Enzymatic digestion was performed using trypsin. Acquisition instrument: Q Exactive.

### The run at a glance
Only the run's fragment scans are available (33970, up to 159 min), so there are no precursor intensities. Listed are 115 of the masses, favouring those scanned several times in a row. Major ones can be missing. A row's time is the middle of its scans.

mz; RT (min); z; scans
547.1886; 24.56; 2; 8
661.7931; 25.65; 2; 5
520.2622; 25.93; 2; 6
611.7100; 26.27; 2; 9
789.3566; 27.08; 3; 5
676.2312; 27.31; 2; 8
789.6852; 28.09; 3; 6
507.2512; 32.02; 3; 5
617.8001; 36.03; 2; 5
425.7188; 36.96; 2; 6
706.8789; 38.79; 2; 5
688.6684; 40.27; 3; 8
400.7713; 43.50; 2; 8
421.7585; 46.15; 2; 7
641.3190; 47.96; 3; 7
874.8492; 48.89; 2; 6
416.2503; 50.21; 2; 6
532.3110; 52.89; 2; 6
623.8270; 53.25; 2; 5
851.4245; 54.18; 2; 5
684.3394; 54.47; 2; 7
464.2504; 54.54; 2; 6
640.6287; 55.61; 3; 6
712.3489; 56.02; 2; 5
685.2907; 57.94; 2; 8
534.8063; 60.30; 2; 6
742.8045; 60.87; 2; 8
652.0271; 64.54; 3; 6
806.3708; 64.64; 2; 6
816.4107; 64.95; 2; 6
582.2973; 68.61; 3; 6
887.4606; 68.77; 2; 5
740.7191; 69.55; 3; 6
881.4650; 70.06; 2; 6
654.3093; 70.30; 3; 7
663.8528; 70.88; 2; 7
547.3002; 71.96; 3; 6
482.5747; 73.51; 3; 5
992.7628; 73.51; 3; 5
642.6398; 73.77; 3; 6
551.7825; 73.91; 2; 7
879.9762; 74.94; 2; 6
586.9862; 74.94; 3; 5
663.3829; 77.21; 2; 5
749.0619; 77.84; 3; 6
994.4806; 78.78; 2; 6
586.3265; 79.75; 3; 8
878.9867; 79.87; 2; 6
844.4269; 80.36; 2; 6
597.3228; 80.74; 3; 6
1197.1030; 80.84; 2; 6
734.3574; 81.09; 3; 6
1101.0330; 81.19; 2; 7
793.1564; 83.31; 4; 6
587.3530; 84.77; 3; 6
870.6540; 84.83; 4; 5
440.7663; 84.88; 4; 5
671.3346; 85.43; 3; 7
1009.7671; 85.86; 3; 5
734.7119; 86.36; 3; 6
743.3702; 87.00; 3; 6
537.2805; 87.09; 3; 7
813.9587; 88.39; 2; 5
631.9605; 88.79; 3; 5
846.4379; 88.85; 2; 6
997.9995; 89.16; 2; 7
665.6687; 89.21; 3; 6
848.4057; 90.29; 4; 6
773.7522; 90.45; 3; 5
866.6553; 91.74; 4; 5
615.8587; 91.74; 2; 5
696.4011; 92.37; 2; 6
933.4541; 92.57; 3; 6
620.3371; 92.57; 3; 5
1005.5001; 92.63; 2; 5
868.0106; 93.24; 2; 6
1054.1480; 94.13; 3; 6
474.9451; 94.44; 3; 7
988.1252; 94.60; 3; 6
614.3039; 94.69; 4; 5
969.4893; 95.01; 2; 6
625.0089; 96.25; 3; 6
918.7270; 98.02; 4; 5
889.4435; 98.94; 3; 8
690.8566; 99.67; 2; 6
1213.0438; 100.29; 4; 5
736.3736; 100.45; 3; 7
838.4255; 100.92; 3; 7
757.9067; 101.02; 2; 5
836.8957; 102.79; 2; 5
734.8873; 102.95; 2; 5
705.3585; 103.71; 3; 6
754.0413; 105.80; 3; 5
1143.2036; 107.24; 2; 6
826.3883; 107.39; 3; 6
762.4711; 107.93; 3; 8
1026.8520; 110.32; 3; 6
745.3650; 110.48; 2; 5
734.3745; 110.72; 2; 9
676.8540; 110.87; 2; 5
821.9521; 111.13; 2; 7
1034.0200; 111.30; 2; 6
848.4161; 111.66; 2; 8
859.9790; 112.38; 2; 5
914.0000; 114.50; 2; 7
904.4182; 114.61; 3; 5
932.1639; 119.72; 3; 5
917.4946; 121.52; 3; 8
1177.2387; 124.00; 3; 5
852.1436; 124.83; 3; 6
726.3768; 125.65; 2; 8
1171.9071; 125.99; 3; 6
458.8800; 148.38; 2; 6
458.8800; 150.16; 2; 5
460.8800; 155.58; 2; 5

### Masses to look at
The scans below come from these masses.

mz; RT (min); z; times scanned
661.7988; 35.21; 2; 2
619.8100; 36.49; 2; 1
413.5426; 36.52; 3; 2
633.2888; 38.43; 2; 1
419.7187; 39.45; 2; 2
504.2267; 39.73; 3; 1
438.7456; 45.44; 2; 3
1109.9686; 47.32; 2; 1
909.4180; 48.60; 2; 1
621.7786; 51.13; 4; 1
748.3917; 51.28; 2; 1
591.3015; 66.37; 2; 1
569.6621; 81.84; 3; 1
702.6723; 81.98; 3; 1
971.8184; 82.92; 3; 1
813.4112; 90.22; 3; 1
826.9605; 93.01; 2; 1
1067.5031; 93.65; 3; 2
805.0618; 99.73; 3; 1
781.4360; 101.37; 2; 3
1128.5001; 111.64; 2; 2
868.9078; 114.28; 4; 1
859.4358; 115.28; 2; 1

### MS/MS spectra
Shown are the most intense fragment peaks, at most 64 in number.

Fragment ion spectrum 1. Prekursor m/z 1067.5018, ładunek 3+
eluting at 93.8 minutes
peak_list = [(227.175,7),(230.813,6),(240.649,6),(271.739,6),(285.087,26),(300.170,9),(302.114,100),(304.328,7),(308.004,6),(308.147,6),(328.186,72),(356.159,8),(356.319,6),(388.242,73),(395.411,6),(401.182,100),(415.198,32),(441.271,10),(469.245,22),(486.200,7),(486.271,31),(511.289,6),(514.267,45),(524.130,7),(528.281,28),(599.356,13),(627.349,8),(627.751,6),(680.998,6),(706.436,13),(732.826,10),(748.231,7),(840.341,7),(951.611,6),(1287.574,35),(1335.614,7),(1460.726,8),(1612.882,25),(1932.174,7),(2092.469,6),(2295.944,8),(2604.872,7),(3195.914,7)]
Candidate: WDVLLPTGSGTFEGYVGWGQSC(cam)AASADGRR (60%)
Fragment matches: 401.18 [b3]; 302.11 [b2]; 388.24 [y3]; 328.19 [int. DVL]; 514.27 [b4]; 1287.57 [y25++]; 486.27 [a4]; 599.36 [a5]; 441.27 [int. DVLL]; 627.35 [b5]; 227.18 [int. LL]; 1335.61 [y26-NH3++]

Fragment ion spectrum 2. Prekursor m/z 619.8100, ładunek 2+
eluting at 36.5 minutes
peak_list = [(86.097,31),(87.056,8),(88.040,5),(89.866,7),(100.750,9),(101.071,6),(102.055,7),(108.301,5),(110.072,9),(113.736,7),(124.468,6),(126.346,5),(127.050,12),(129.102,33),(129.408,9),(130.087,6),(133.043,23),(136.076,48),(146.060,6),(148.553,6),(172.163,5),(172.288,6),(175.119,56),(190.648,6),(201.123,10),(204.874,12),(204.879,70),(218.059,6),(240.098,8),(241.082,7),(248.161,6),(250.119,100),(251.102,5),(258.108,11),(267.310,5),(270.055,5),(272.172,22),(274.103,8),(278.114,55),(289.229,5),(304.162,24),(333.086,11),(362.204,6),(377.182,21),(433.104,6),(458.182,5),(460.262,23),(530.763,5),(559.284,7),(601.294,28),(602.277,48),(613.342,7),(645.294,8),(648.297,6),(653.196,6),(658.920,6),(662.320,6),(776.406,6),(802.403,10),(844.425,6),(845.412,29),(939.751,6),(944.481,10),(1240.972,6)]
Candidate: NYVSLSDRER (99%)
Fragment matches: 250.12 [a2]; 175.12 [y1]; 278.11 [b2]; 136.08 [Imm-Y]; 86.10 [Imm-L/I]; 845.41 [y7-NH3]; 304.16 [y2]; 460.26 [y3]; 377.18 [b3]; 201.12 [int. SL]; 944.48 [y8-NH3]; 645.29 [y5-NH3]; 87.06 [a1]; 102.06 [Imm-E]; 559.28 [b5-H2O]; 662.32 [y5]; 844.43 [y7-H2O]; 88.04 [Imm-D]

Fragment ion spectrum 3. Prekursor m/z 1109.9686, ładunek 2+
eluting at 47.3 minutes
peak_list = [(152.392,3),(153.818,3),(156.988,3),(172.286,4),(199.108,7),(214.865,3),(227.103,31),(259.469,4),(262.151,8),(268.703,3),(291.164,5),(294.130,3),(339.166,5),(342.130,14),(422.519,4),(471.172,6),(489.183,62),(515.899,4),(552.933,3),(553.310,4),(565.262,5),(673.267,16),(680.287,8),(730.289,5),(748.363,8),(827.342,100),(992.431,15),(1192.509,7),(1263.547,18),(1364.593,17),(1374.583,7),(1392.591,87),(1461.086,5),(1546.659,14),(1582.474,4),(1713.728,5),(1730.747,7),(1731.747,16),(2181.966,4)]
Candidate: YREIADEDAEAEPGPSPEDE (90%)
Fragment matches: 827.34 [y8]; 1392.59 [b12]; 489.18 [y4]; 227.10 [int. EP]; 1263.55 [b11]; 1364.59 [a12]; 673.27 [y6]; 992.43 [b8]; 1546.66 [b14]; 342.13 [int. PED]; 748.36 [b6]; 1374.58 [b12-H2O]; 1192.51 [b10]; 1730.75 [b16]; 199.11 [int. EP-CO]; 471.17 [y4-H2O]; 339.17 [int. PGPS]; 730.29 [y7]; 565.26 [int. PGPSPE]; 1713.73 [b16-NH3]

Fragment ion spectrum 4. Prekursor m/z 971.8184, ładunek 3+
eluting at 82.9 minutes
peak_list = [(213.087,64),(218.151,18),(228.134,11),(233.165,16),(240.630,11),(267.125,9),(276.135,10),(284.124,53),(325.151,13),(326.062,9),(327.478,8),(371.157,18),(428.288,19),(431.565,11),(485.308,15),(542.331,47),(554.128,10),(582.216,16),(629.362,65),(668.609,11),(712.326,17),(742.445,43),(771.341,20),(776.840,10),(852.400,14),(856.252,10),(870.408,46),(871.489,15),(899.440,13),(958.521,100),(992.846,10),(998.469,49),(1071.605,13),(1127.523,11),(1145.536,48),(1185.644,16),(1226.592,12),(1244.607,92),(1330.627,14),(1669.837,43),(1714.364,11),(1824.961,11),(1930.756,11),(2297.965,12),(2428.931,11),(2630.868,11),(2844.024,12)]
Candidate: FLNN(deam)GHSVQFVPDASNNLSELSGGPLAK (85%); FLN(deam)NGHSVQFVPDASNNLSELSGGPLAK (15%)
Localization is not certain.
Fragment matches (top candidate): 958.52 [y10]; 1244.61 [b11]; 629.36 [y7]; 213.09 [int. PD]; 284.12 [int. PDA]; 998.47 [b9]; 1145.54 [b10]; 542.33 [y6]; 870.41 [b8]; 742.45 [y8]; 1669.84 [y17]; 771.34 [b7]; 428.29 [y4]; 218.15 [y2]; 371.16 [int. PDAS]; 1185.64 [y12]; 233.17 [a2]; 871.49 [y9]; 485.31 [y5]; 852.40 [b8-H2O]; 1071.61 [y11]; 1226.59 [b11-H2O]; 228.13 [int. LN]; 1127.52 [b10-H2O]; 276.14 [int. QF]

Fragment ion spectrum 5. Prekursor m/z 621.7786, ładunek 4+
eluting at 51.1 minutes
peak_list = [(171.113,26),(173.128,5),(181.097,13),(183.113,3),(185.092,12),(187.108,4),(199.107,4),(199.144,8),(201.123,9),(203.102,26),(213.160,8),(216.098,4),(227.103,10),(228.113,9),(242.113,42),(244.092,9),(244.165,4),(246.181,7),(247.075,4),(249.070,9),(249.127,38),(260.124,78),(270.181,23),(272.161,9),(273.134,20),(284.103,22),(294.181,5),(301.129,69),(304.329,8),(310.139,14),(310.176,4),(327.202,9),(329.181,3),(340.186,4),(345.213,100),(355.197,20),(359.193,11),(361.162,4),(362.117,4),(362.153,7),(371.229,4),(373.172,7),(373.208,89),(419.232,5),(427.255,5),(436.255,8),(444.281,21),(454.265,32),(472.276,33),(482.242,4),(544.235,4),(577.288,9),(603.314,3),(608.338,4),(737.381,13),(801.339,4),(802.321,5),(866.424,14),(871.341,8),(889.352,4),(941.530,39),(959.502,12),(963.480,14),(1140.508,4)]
Candidate: REEEEESLNEVGYDDIGGC(cam)RK (40%)
Fragment matches: 577.29 [y5]; 871.34 [b7-H2O]; 802.32 [b6]; 544.24 [b4]; 889.35 [b7]; 1140.51 [y10]

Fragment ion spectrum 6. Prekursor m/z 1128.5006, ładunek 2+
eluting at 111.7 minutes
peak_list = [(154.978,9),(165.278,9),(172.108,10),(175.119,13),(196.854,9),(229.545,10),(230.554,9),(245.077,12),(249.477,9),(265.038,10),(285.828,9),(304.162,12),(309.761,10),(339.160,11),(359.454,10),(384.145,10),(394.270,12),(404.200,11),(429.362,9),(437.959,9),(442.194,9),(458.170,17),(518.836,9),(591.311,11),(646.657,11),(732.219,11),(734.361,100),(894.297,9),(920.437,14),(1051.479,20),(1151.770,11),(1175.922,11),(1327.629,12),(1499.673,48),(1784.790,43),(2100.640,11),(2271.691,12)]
Candidate: IGGDEPGMGDYLMWPWFER (90%)
Fragment matches: 734.36 [y5]; 1499.67 [y11]; 1784.79 [y14]; 1051.48 [y7]; 458.17 [int. PGMGD]; 920.44 [y6]; 175.12 [y1]; 304.16 [y2]; 245.08 [int. DE]; 1327.63 [y9]

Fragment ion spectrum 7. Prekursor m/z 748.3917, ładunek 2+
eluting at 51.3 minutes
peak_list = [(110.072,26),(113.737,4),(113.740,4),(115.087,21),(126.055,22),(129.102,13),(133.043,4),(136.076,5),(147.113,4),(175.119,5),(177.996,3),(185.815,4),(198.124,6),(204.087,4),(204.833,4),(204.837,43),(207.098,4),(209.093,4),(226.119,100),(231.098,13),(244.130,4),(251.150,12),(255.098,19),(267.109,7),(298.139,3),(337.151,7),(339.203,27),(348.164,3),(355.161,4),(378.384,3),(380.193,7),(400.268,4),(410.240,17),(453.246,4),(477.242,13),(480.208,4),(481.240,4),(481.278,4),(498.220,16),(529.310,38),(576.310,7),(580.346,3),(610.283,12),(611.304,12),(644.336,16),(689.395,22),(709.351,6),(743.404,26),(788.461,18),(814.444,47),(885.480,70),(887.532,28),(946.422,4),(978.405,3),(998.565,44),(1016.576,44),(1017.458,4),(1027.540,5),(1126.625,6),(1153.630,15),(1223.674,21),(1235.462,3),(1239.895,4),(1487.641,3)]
Candidate: (ac)-TEPQLAAVDERPK (99%)
Fragment matches: 885.48 [y8]; 814.44 [y7]; 998.57 [y9]; 529.31 [y4]; 339.20 [int. PQL]; 743.40 [y6]; 1223.67 [y11]; 255.10 [b2-H2O]; 410.24 [int. PQLA]; 644.34 [y5]; 498.22 [b4]; 129.10 [y1-H2O]; 611.30 [b5]; 337.15 [int. EPQ-H2O]; 1126.63 [y10]; 400.27 [y3]; 355.16 [int. EPQ]; 480.21 [b4-H2O]; 481.28 [int. PQLAA]; 147.11 [y1]; 580.35 [int. PQLAAV]
Another precursor seems to contribute: TEIHEVVLVGGSTR, 2+, precursor 748.91. Ions: 175.12 [y1]; 231.10 [b2]; 477.24 [y5]; 481.24 [b4]; 576.31 [y6]; 610.28 [b5]; 689.40 [y7]; 709.35 [b6]; 788.46 [y8]; 887.53 [y9]; 1016.58 [y10]; 1153.63 [y11]

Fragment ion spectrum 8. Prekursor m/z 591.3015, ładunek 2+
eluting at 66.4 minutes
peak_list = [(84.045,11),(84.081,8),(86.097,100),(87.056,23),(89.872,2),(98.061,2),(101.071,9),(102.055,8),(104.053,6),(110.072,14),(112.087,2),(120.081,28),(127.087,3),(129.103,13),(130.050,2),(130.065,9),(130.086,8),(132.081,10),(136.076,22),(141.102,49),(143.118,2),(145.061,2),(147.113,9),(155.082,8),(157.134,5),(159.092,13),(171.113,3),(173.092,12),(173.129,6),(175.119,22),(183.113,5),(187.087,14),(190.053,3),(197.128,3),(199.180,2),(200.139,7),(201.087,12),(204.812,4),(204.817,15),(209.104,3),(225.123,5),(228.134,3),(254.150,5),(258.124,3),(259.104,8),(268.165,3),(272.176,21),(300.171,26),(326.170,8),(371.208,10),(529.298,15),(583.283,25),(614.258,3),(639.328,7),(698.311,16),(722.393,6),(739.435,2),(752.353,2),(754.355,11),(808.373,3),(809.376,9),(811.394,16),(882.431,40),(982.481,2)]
Candidate: LWAIDGSTYR (98%)
Fragment matches: 86.10 [Imm-L/I]; 882.43 [y8]; 300.17 [b2]; 583.28 [y5]; 136.08 [Imm-Y]; 175.12 [y1]; 272.18 [a2]; 811.39 [y7]; 698.31 [y6]; 159.09 [Imm-W]; 371.21 [b3]; 258.12 [int. WA]; 112.09 [Imm-R-NH3]; 145.06 [int. GS]

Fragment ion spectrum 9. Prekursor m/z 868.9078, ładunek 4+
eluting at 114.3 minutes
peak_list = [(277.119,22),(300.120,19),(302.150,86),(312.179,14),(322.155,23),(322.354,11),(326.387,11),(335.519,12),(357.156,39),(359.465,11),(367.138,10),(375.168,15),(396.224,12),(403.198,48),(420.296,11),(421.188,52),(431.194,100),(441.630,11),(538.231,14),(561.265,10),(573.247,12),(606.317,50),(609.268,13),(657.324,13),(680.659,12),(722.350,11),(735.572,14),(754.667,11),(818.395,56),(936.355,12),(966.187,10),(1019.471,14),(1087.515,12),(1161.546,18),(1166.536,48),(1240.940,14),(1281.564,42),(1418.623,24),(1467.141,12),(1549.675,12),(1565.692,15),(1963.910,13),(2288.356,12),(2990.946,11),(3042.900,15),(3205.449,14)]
Candidate: STWYALPGFEPDSPFLVFHDFSNPDFFHR (90%)
Fragment matches: 431.19 [int. PGFE]; 302.15 [int. PGF]; 818.40 [y6]; 421.19 [int. WYA]; 606.32 [y4]; 1166.54 [y9]; 1281.56 [y10]; 357.16 [b3-H2O]; 1418.62 [y11]; 300.12 [int. PDS]; 1565.69 [y12]; 375.17 [b3]; 538.23 [b4]; 1019.47 [y8]; 312.18 [y2]; 657.32 [int. PDSPFL]; 609.27 [b5]; 1087.52 [b19-H2O++]; 722.35 [b6]

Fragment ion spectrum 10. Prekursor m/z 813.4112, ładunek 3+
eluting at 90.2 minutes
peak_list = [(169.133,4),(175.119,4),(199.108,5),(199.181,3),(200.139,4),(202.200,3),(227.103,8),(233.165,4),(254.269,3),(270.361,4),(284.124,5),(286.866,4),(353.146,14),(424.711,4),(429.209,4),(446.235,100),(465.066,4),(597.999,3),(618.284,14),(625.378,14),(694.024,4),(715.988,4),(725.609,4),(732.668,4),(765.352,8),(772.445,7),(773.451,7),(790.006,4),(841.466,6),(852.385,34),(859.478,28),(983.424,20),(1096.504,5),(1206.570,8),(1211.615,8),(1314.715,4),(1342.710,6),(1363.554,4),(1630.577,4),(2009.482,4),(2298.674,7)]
Candidate: RQIQVFSPEGSLLMSFGDPSSR (90%)
Fragment matches: 446.24 [y4]; 852.39 [y8]; 859.48 [b7]; 983.42 [y9]; 625.38 [b5]; 618.28 [y6]; 1211.62 [b11-H2O]; 765.35 [y7]; 227.10 [int. PE]; 773.45 [b6 isotope]; 772.45 [b6]; 1342.71 [b12]; 841.47 [b7-H2O]; 284.12 [int. PEG]; 199.11 [int. PE-CO]; 1096.50 [y10]; 429.21 [y4-NH3]; 1314.72 [a12]; 175.12 [y1]

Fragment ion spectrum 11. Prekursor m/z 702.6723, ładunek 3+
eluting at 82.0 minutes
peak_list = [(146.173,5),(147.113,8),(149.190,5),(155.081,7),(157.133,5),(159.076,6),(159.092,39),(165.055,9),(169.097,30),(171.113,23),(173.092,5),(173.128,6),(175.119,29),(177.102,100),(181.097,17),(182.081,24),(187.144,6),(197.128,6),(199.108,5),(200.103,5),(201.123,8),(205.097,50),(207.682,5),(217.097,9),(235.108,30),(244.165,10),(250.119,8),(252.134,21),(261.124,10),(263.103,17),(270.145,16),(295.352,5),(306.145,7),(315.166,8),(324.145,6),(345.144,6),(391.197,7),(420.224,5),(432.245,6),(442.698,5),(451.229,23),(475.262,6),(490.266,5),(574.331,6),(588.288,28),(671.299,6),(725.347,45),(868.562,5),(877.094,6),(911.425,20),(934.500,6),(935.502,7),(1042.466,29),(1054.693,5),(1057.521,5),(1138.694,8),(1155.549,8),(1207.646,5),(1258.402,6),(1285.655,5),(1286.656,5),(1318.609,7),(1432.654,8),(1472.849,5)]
Candidate: GFTPATVNYLMWHHFER (99%)
Fragment matches: 177.10 [a2]; 205.10 [b2]; 725.35 [y5]; 159.09 [Imm-W]; 169.10 [int. PA]; 175.12 [y1]; 1042.47 [y7]; 588.29 [y4]; 451.23 [y3]; 171.11 [int. TP-CO]; 252.13 [int. TPA-H2O]; 911.43 [y6]; 181.10 [int. TP-H2O]; 270.15 [int. TPA]; 1155.55 [y8]; 1432.65 [y10]; 315.17 [int. TVN]; 201.12 [int. TV]; 306.15 [b3]; 1318.61 [y9]; 391.20 [int. NYL]; 155.08 [int. AT-H2O]; 324.15 [int. WH]; 173.13 [int. TV-CO]; 173.09 [int. AT]; 199.11 [int. TP]; 490.27 [int. VNYL]

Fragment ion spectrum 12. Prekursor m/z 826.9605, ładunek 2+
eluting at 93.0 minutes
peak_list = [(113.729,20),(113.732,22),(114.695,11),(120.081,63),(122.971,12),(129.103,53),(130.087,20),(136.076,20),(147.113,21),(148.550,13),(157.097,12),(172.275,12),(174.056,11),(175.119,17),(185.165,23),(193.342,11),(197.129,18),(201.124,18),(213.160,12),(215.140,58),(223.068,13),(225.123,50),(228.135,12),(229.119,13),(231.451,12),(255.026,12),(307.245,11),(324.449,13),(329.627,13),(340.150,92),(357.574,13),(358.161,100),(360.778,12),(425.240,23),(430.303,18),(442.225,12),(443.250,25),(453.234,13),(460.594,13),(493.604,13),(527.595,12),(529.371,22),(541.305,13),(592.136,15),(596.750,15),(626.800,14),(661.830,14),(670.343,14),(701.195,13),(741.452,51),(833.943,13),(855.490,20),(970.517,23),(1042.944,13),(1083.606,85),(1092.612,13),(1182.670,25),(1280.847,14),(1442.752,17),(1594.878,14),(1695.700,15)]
Candidate: EIDLVLDNPDVLGLK (99%)
Fragment matches: 358.16 [b3]; 340.15 [b3-H2O]; 1083.61 [y10]; 215.14 [a2]; 129.10 [y1-H2O]; 741.45 [y7]; 225.12 [b2-H2O]; 1182.67 [y11]; 970.52 [y9]; 185.17 [int. LV-CO]; 425.24 [int. PDVL]; 529.37 [y5]; 147.11 [y1]; 130.09 [y1-NH3]; 855.49 [y8]; 201.12 [int. ID-CO]; 430.30 [y4]; 229.12 [int. ID]; 453.23 [b4-H2O]; 213.16 [int. LV]

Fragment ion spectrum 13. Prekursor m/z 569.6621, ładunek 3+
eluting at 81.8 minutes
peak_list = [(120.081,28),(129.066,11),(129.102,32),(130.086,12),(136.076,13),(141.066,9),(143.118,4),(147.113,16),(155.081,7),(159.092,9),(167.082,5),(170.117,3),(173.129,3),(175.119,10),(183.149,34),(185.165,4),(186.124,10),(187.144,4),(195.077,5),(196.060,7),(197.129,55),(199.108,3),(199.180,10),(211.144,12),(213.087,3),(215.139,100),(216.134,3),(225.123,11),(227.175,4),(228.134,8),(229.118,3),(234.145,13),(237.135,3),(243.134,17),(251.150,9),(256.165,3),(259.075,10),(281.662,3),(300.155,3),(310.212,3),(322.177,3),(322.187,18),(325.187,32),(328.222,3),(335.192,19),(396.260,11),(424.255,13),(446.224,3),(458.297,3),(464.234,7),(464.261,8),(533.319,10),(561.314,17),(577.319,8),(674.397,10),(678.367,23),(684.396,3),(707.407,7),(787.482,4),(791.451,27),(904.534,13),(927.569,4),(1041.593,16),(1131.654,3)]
Candidate: ELPLNVHLLTLETSK (99%)
Fragment matches: 215.14 [a2]; 325.19 [int. PLN]; 129.10 [y1-H2O]; 791.45 [y7]; 678.37 [y6]; 335.19 [y3]; 561.31 [int. PLNVH]; 243.13 [b2]; 147.11 [y1]; 1041.59 [y9]; 424.26 [int. PLNV]; 234.15 [y2]; 904.53 [y8]; 130.09 [y1-NH3]; 225.12 [b2-H2O]; 674.40 [int. PLNVHL]; 159.09 [y3-H2O++]; 577.32 [y5]; 464.26 [int. LNVH]; 464.23 [y4]; 684.40 [y12++]; 328.22 [int. LLT]; 446.22 [y4-H2O]; 216.13 [y2-H2O]; 322.18 [b3-H2O]; 310.21 [int. LLT-H2O]

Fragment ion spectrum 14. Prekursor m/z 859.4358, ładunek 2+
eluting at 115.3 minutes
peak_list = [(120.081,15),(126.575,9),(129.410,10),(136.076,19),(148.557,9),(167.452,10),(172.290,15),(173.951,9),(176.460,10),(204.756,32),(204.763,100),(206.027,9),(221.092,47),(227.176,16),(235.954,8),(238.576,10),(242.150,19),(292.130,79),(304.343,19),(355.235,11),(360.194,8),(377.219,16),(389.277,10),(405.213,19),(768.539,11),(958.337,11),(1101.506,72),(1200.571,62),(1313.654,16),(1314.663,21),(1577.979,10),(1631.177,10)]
Candidate: YGALLVFDEVMTGFR (90%)
Fragment matches: 292.13 [b3]; 1101.51 [y9]; 1200.57 [y10]; 221.09 [b2]; 1314.66 [y11 isotope]; 405.21 [b4]; 242.15 [int. GAL]; 136.08 [Imm-Y]; 1313.65 [y11]; 377.22 [a4]; 227.18 [int. LL]; 120.08 [Imm-F]; 355.24 [int. GALL]

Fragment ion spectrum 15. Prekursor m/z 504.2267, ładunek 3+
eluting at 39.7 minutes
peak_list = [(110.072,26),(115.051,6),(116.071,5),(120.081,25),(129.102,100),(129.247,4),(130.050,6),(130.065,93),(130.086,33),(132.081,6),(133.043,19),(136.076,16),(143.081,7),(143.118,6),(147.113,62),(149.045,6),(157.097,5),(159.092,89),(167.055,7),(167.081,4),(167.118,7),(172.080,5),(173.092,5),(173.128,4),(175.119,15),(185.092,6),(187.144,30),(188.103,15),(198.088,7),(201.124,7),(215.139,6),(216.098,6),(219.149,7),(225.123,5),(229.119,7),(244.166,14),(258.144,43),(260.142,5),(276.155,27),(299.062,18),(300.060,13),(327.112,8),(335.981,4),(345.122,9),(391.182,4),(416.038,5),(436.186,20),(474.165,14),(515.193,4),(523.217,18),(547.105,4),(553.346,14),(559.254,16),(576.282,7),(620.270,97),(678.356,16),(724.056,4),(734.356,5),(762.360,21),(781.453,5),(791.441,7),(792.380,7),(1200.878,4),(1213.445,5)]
Candidate: KMTTNWEPSC(cam)EK (99%)
Fragment matches: 129.10 [y1-H2O]; 620.27 [y5]; 159.09 [Imm-W]; 147.11 [y1]; 258.14 [y2-H2O]; 130.09 [y1-NH3]; 276.16 [y2]; 762.36 [b6]; 436.19 [y3]; 133.04 [Imm-C(cam)]; 523.22 [y4]; 559.25 [b5-NH3]; 188.10 [int. TN-CO]; 474.17 [int. EPSC(cam)]; 345.12 [int. PSC(cam)]; 327.11 [int. PSC(cam)-H2O]; 198.09 [int. TN-H2O]; 576.28 [b5]; 216.10 [int. TN]; 185.09 [int. PS]; 157.10 [int. PS-CO]; 260.14 [b2]; 167.08 [int. PS-H2O]

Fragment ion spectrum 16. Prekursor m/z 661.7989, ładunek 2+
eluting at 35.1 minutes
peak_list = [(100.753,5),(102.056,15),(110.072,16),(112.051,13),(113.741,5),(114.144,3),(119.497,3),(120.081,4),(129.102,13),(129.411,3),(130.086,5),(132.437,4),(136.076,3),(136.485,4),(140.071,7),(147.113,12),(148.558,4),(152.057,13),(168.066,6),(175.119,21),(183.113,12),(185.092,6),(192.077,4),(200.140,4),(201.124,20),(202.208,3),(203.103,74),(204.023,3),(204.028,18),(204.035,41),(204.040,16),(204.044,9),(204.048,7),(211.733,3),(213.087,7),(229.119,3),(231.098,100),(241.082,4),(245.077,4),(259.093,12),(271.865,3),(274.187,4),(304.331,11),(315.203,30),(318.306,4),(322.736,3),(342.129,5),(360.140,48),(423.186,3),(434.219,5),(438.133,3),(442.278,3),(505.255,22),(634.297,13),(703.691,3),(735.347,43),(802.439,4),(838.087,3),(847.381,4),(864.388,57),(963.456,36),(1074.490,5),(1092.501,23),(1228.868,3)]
Candidate: TEEVETEAC(cam)VR (99%)
Fragment matches: 231.10 [b2]; 203.10 [a2]; 864.39 [y7]; 360.14 [b3]; 735.35 [y6]; 963.46 [y8]; 1092.50 [y9]; 505.26 [y4]; 175.12 [y1]; 201.12 [int. EV-CO]; 102.06 [Imm-E]; 634.30 [y5]; 259.09 [int. EE]; 213.09 [b2-H2O]; 1074.49 [y9-H2O]; 342.13 [b3-H2O]; 434.22 [y3]; 274.19 [y2]; 241.08 [int. EE-H2O]; 229.12 [int. EV]

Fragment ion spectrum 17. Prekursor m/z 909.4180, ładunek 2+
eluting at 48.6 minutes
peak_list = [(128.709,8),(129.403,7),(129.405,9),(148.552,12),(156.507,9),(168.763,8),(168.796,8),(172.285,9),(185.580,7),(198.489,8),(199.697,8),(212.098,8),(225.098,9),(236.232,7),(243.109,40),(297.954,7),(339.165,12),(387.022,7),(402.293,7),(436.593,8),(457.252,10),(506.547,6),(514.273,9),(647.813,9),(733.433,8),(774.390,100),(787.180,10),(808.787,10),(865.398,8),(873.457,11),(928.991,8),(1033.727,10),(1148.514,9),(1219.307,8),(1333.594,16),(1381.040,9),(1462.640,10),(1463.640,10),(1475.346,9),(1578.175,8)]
Candidate: QNLEGQC(cam)DVPYGPANR (99%)
Fragment matches: 774.39 [y7]; 243.11 [b2]; 1333.59 [y12]; 339.17 [b3-NH3]; 873.46 [y8]; 1463.64 [y13 isotope]; 457.25 [y4]; 1462.64 [y13]; 225.10 [b2-H2O]; 514.27 [y5]; 1148.51 [y10]

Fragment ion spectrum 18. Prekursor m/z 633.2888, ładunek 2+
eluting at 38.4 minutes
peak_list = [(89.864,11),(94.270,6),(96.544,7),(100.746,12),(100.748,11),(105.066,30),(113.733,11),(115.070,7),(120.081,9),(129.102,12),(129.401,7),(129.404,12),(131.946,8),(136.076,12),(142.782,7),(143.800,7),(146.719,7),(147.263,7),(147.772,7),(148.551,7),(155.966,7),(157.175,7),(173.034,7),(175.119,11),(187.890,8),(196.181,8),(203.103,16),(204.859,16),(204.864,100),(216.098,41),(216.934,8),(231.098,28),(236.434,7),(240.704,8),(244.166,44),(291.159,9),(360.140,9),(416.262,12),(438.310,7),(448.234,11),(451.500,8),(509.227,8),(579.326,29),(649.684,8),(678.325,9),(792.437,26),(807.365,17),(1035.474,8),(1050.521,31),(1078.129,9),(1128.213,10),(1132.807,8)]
Against scan 16, the neutral mass is about 57.02 Da lighter. Shared peaks include that scan's b2, b3 and y1. Moved by the same mass: scan 16's y4 to 448.23, y6 to 678.33, y7 to 807.37, y9 to 1035.47.
Candidate: TEEVETEACVR (99%)
Fragment matches: 231.10 [b2]; 807.37 [y7]; 203.10 [a2]; 448.23 [y4]; 175.12 [y1]; 678.33 [y6]; 360.14 [b3]; 1035.47 [y9]

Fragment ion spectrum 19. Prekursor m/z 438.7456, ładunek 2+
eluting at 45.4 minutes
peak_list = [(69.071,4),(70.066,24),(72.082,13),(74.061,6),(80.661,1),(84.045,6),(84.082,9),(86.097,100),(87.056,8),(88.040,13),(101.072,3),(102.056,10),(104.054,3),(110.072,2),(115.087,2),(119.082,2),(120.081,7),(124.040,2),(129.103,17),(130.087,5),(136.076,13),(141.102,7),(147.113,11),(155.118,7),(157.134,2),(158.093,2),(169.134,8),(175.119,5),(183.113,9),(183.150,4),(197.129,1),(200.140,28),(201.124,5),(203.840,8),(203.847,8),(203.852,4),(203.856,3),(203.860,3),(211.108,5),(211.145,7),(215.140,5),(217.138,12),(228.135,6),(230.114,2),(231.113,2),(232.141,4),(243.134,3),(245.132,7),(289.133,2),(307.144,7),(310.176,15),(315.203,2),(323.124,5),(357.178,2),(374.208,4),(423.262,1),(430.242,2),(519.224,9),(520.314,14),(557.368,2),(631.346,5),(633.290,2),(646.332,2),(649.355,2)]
Candidate: NLEPIYK (98%)
Fragment matches: 86.10 [Imm-L/I]; 200.14 [a2]; 70.07 [Imm-P]; 129.10 [y1-H2O]; 310.18 [y2]; 520.31 [y4]; 136.08 [Imm-Y]; 147.11 [y1]; 102.06 [Imm-E]; 84.08 [Imm-K-NH3]; 87.06 [a1]; 211.15 [int. PI]; 228.14 [b2]; 84.05 [Imm-E-H2O]; 211.11 [b2-NH3]; 631.35 [y5-H2O]; 215.14 [int. LE-CO]; 130.09 [y1-NH3]; 183.15 [int. PI-CO]; 374.21 [int. PIY]; 243.13 [int. LE]; 649.36 [y5]; 357.18 [b3]; 423.26 [y3]

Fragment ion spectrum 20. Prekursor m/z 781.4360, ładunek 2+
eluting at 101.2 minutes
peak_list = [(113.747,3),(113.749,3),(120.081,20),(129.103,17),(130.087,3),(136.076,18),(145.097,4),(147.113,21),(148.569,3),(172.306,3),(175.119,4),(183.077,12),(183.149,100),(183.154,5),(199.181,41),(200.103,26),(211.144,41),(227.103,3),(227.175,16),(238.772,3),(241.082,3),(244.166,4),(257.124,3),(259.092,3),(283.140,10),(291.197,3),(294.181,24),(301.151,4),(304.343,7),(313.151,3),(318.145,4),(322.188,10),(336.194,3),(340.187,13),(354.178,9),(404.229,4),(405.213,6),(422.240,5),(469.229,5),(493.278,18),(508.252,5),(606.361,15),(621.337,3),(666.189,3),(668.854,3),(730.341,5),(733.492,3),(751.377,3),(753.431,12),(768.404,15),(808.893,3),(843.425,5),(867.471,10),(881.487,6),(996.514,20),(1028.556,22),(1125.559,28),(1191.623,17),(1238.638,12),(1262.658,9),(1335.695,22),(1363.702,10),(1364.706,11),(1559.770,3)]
Candidate: ILPLEENFLAQFK (99%)
Fragment matches: 199.18 [a2]; 1125.56 [y9]; 294.18 [y2]; 1335.70 [y11]; 147.11 [y1]; 996.51 [y8]; 120.08 [Imm-F]; 493.28 [y4]; 129.10 [y1-H2O]; 227.18 [b2]; 606.36 [y5]; 340.19 [int. PLE]; 1238.64 [y10]; 753.43 [y6]; 867.47 [y7]; 405.21 [y3-NH3]; 422.24 [y3]; 469.23 [int. PLEE]; 730.34 [int. PLEENF]; 404.23 [y3-H2O]; 130.09 [y1-NH3]

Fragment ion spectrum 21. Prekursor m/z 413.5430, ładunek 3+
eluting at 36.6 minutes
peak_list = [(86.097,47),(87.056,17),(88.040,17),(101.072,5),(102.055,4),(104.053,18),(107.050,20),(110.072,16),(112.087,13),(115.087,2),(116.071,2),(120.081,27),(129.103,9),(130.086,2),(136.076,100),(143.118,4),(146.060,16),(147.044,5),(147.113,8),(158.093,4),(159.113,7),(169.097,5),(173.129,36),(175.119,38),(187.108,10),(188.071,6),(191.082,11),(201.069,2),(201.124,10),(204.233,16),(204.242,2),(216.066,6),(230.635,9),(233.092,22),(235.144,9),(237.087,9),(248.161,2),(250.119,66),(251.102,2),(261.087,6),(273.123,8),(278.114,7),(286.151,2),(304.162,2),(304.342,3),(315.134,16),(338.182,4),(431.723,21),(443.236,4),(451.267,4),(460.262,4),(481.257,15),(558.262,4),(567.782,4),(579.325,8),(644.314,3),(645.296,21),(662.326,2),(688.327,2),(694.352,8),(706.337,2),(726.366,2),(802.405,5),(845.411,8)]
Same neutral mass as scan 2, at another charge and at about the same time. Recurring here: scan 2's b2, y1, y2, y3 and y5.
Candidate: NYVSLSDRER (99%)
Fragment matches: 136.08 [Imm-Y]; 250.12 [a2]; 86.10 [Imm-L/I]; 175.12 [y1]; 173.13 [int. SL-CO]; 645.30 [y5-NH3]; 431.72 [y7++]; 88.04 [Imm-D]; 87.06 [a1]; 481.26 [y8++]; 112.09 [Imm-R-NH3]; 187.11 [int. VS]; 201.12 [int. SL]; 230.64 [y3++]; 845.41 [y7-NH3]; 159.11 [int. VS-CO]; 278.11 [b2]; 261.09 [b2-NH3]; 169.10 [int. VS-H2O]; 558.26 [y4-NH3]; 460.26 [y3]; 158.09 [y1-NH3]; 102.06 [Imm-E]; 443.24 [y3-NH3]; 644.31 [y5-H2O]; 286.15 [y2-H2O]; 662.33 [y5]; 304.16 [y2]

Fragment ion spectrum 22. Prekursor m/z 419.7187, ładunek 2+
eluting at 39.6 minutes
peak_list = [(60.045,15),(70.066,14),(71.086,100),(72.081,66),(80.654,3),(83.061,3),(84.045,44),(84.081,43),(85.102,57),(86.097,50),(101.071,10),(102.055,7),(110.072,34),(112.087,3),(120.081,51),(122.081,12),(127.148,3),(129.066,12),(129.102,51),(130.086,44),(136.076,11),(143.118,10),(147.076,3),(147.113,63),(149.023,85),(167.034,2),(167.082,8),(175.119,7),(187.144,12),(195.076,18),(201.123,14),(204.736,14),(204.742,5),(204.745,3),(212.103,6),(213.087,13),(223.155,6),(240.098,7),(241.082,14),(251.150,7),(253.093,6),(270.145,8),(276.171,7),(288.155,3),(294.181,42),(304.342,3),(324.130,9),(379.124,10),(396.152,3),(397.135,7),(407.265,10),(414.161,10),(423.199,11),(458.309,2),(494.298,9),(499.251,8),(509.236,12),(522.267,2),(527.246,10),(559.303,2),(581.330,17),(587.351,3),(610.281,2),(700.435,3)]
Candidate: QESSLFK (95%)
Fragment matches: 147.11 [y1]; 129.10 [y1-H2O]; 120.08 [Imm-F]; 86.10 [Imm-L/I]; 130.09 [y1-NH3]; 84.05 [Imm-E-H2O]; 84.08 [Imm-K-NH3]; 294.18 [y2]; 581.33 [y5]; 60.05 [Imm-S]; 241.08 [b2-NH3]; 527.25 [b5-H2O]; 407.27 [y3]; 414.16 [b4-H2O]; 101.07 [a1]; 494.30 [y4]; 270.15 [int. SSL-H2O]; 240.10 [b2-H2O]; 102.06 [Imm-E]; 276.17 [y2-H2O]; 288.16 [int. SSL]

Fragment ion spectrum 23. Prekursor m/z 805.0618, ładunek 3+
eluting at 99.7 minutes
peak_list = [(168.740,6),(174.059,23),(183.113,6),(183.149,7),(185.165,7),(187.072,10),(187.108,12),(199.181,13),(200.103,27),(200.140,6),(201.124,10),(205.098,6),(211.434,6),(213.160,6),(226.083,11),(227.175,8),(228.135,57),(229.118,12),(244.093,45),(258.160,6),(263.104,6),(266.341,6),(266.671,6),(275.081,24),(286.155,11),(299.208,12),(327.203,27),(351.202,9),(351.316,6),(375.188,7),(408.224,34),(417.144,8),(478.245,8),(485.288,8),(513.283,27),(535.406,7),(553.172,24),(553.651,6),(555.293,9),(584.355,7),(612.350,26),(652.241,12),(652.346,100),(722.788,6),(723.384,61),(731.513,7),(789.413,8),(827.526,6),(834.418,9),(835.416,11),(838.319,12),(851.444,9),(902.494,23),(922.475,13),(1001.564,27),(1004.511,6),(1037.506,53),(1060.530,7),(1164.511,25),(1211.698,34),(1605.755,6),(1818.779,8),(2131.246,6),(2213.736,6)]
Candidate: AGVVWVNC(cam)YDVLDAQAPFGGFK (99%)
Fragment matches: 652.35 [y6]; 723.38 [y7]; 228.14 [b3]; 1037.51 [y10]; 408.22 [y4]; 327.20 [b4]; 513.28 [b5]; 200.10 [int. AQ]; 612.35 [b6]; 1164.51 [b10]; 553.17 [int. NC(cam)YD]; 275.08 [int. NC(cam)]; 922.48 [y9]; 299.21 [a4]; 229.12 [int. LD]; 286.16 [int. VW]; 187.07 [int. DA]; 201.12 [int. LD-CO]; 851.44 [y8]; 834.42 [y8-NH3]; 351.20 [y3]; 555.29 [y5]; 485.29 [a5]; 584.36 [a6]; 185.17 [int. VL-CO]; 200.14 [a3]; 205.10 [int. FG]; 258.16 [int. VW-CO]; 213.16 [int. VL]

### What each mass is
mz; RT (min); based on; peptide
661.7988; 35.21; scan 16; TEEVETEAC(cam)VR
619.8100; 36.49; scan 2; NYVSLSDRER
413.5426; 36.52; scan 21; NYVSLSDRER
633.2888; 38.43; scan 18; TEEVETEACVR
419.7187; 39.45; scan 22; QESSLFK
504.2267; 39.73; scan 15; KMTTNWEPSC(cam)EK
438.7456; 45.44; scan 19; NLEPIYK
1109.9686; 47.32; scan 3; YREIADEDAEAEPGPSPEDE
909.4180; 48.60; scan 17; QNLEGQC(cam)DVPYGPANR
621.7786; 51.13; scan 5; REEEEESLNEVGYDDIGGC(cam)RK (only a guess)
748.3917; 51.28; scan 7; (ac)-TEPQLAAVDERPK
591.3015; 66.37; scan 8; LWAIDGSTYR
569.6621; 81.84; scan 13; ELPLNVHLLTLETSK
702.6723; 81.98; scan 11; GFTPATVNYLMWHHFER
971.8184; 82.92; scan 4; FLNN(deam)GHSVQFVPDASNNLSELSGGPLAK (site uncertain)
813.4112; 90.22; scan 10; RQIQVFSPEGSLLMSFGDPSSR
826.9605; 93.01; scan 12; EIDLVLDNPDVLGLK
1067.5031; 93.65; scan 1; WDVLLPTGSGTFEGYVGWGQSC(cam)AASADGRR (uncertain)
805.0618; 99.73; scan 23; AGVVWVNC(cam)YDVLDAQAPFGGFK
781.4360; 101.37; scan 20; ILPLEENFLAQFK
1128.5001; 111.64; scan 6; IGGDEPGMGDYLMWPWFER
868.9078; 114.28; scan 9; STWYALPGFEPDSPFLVFHDFSNPDFFHR
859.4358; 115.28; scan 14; YGALLVFDEVMTGFR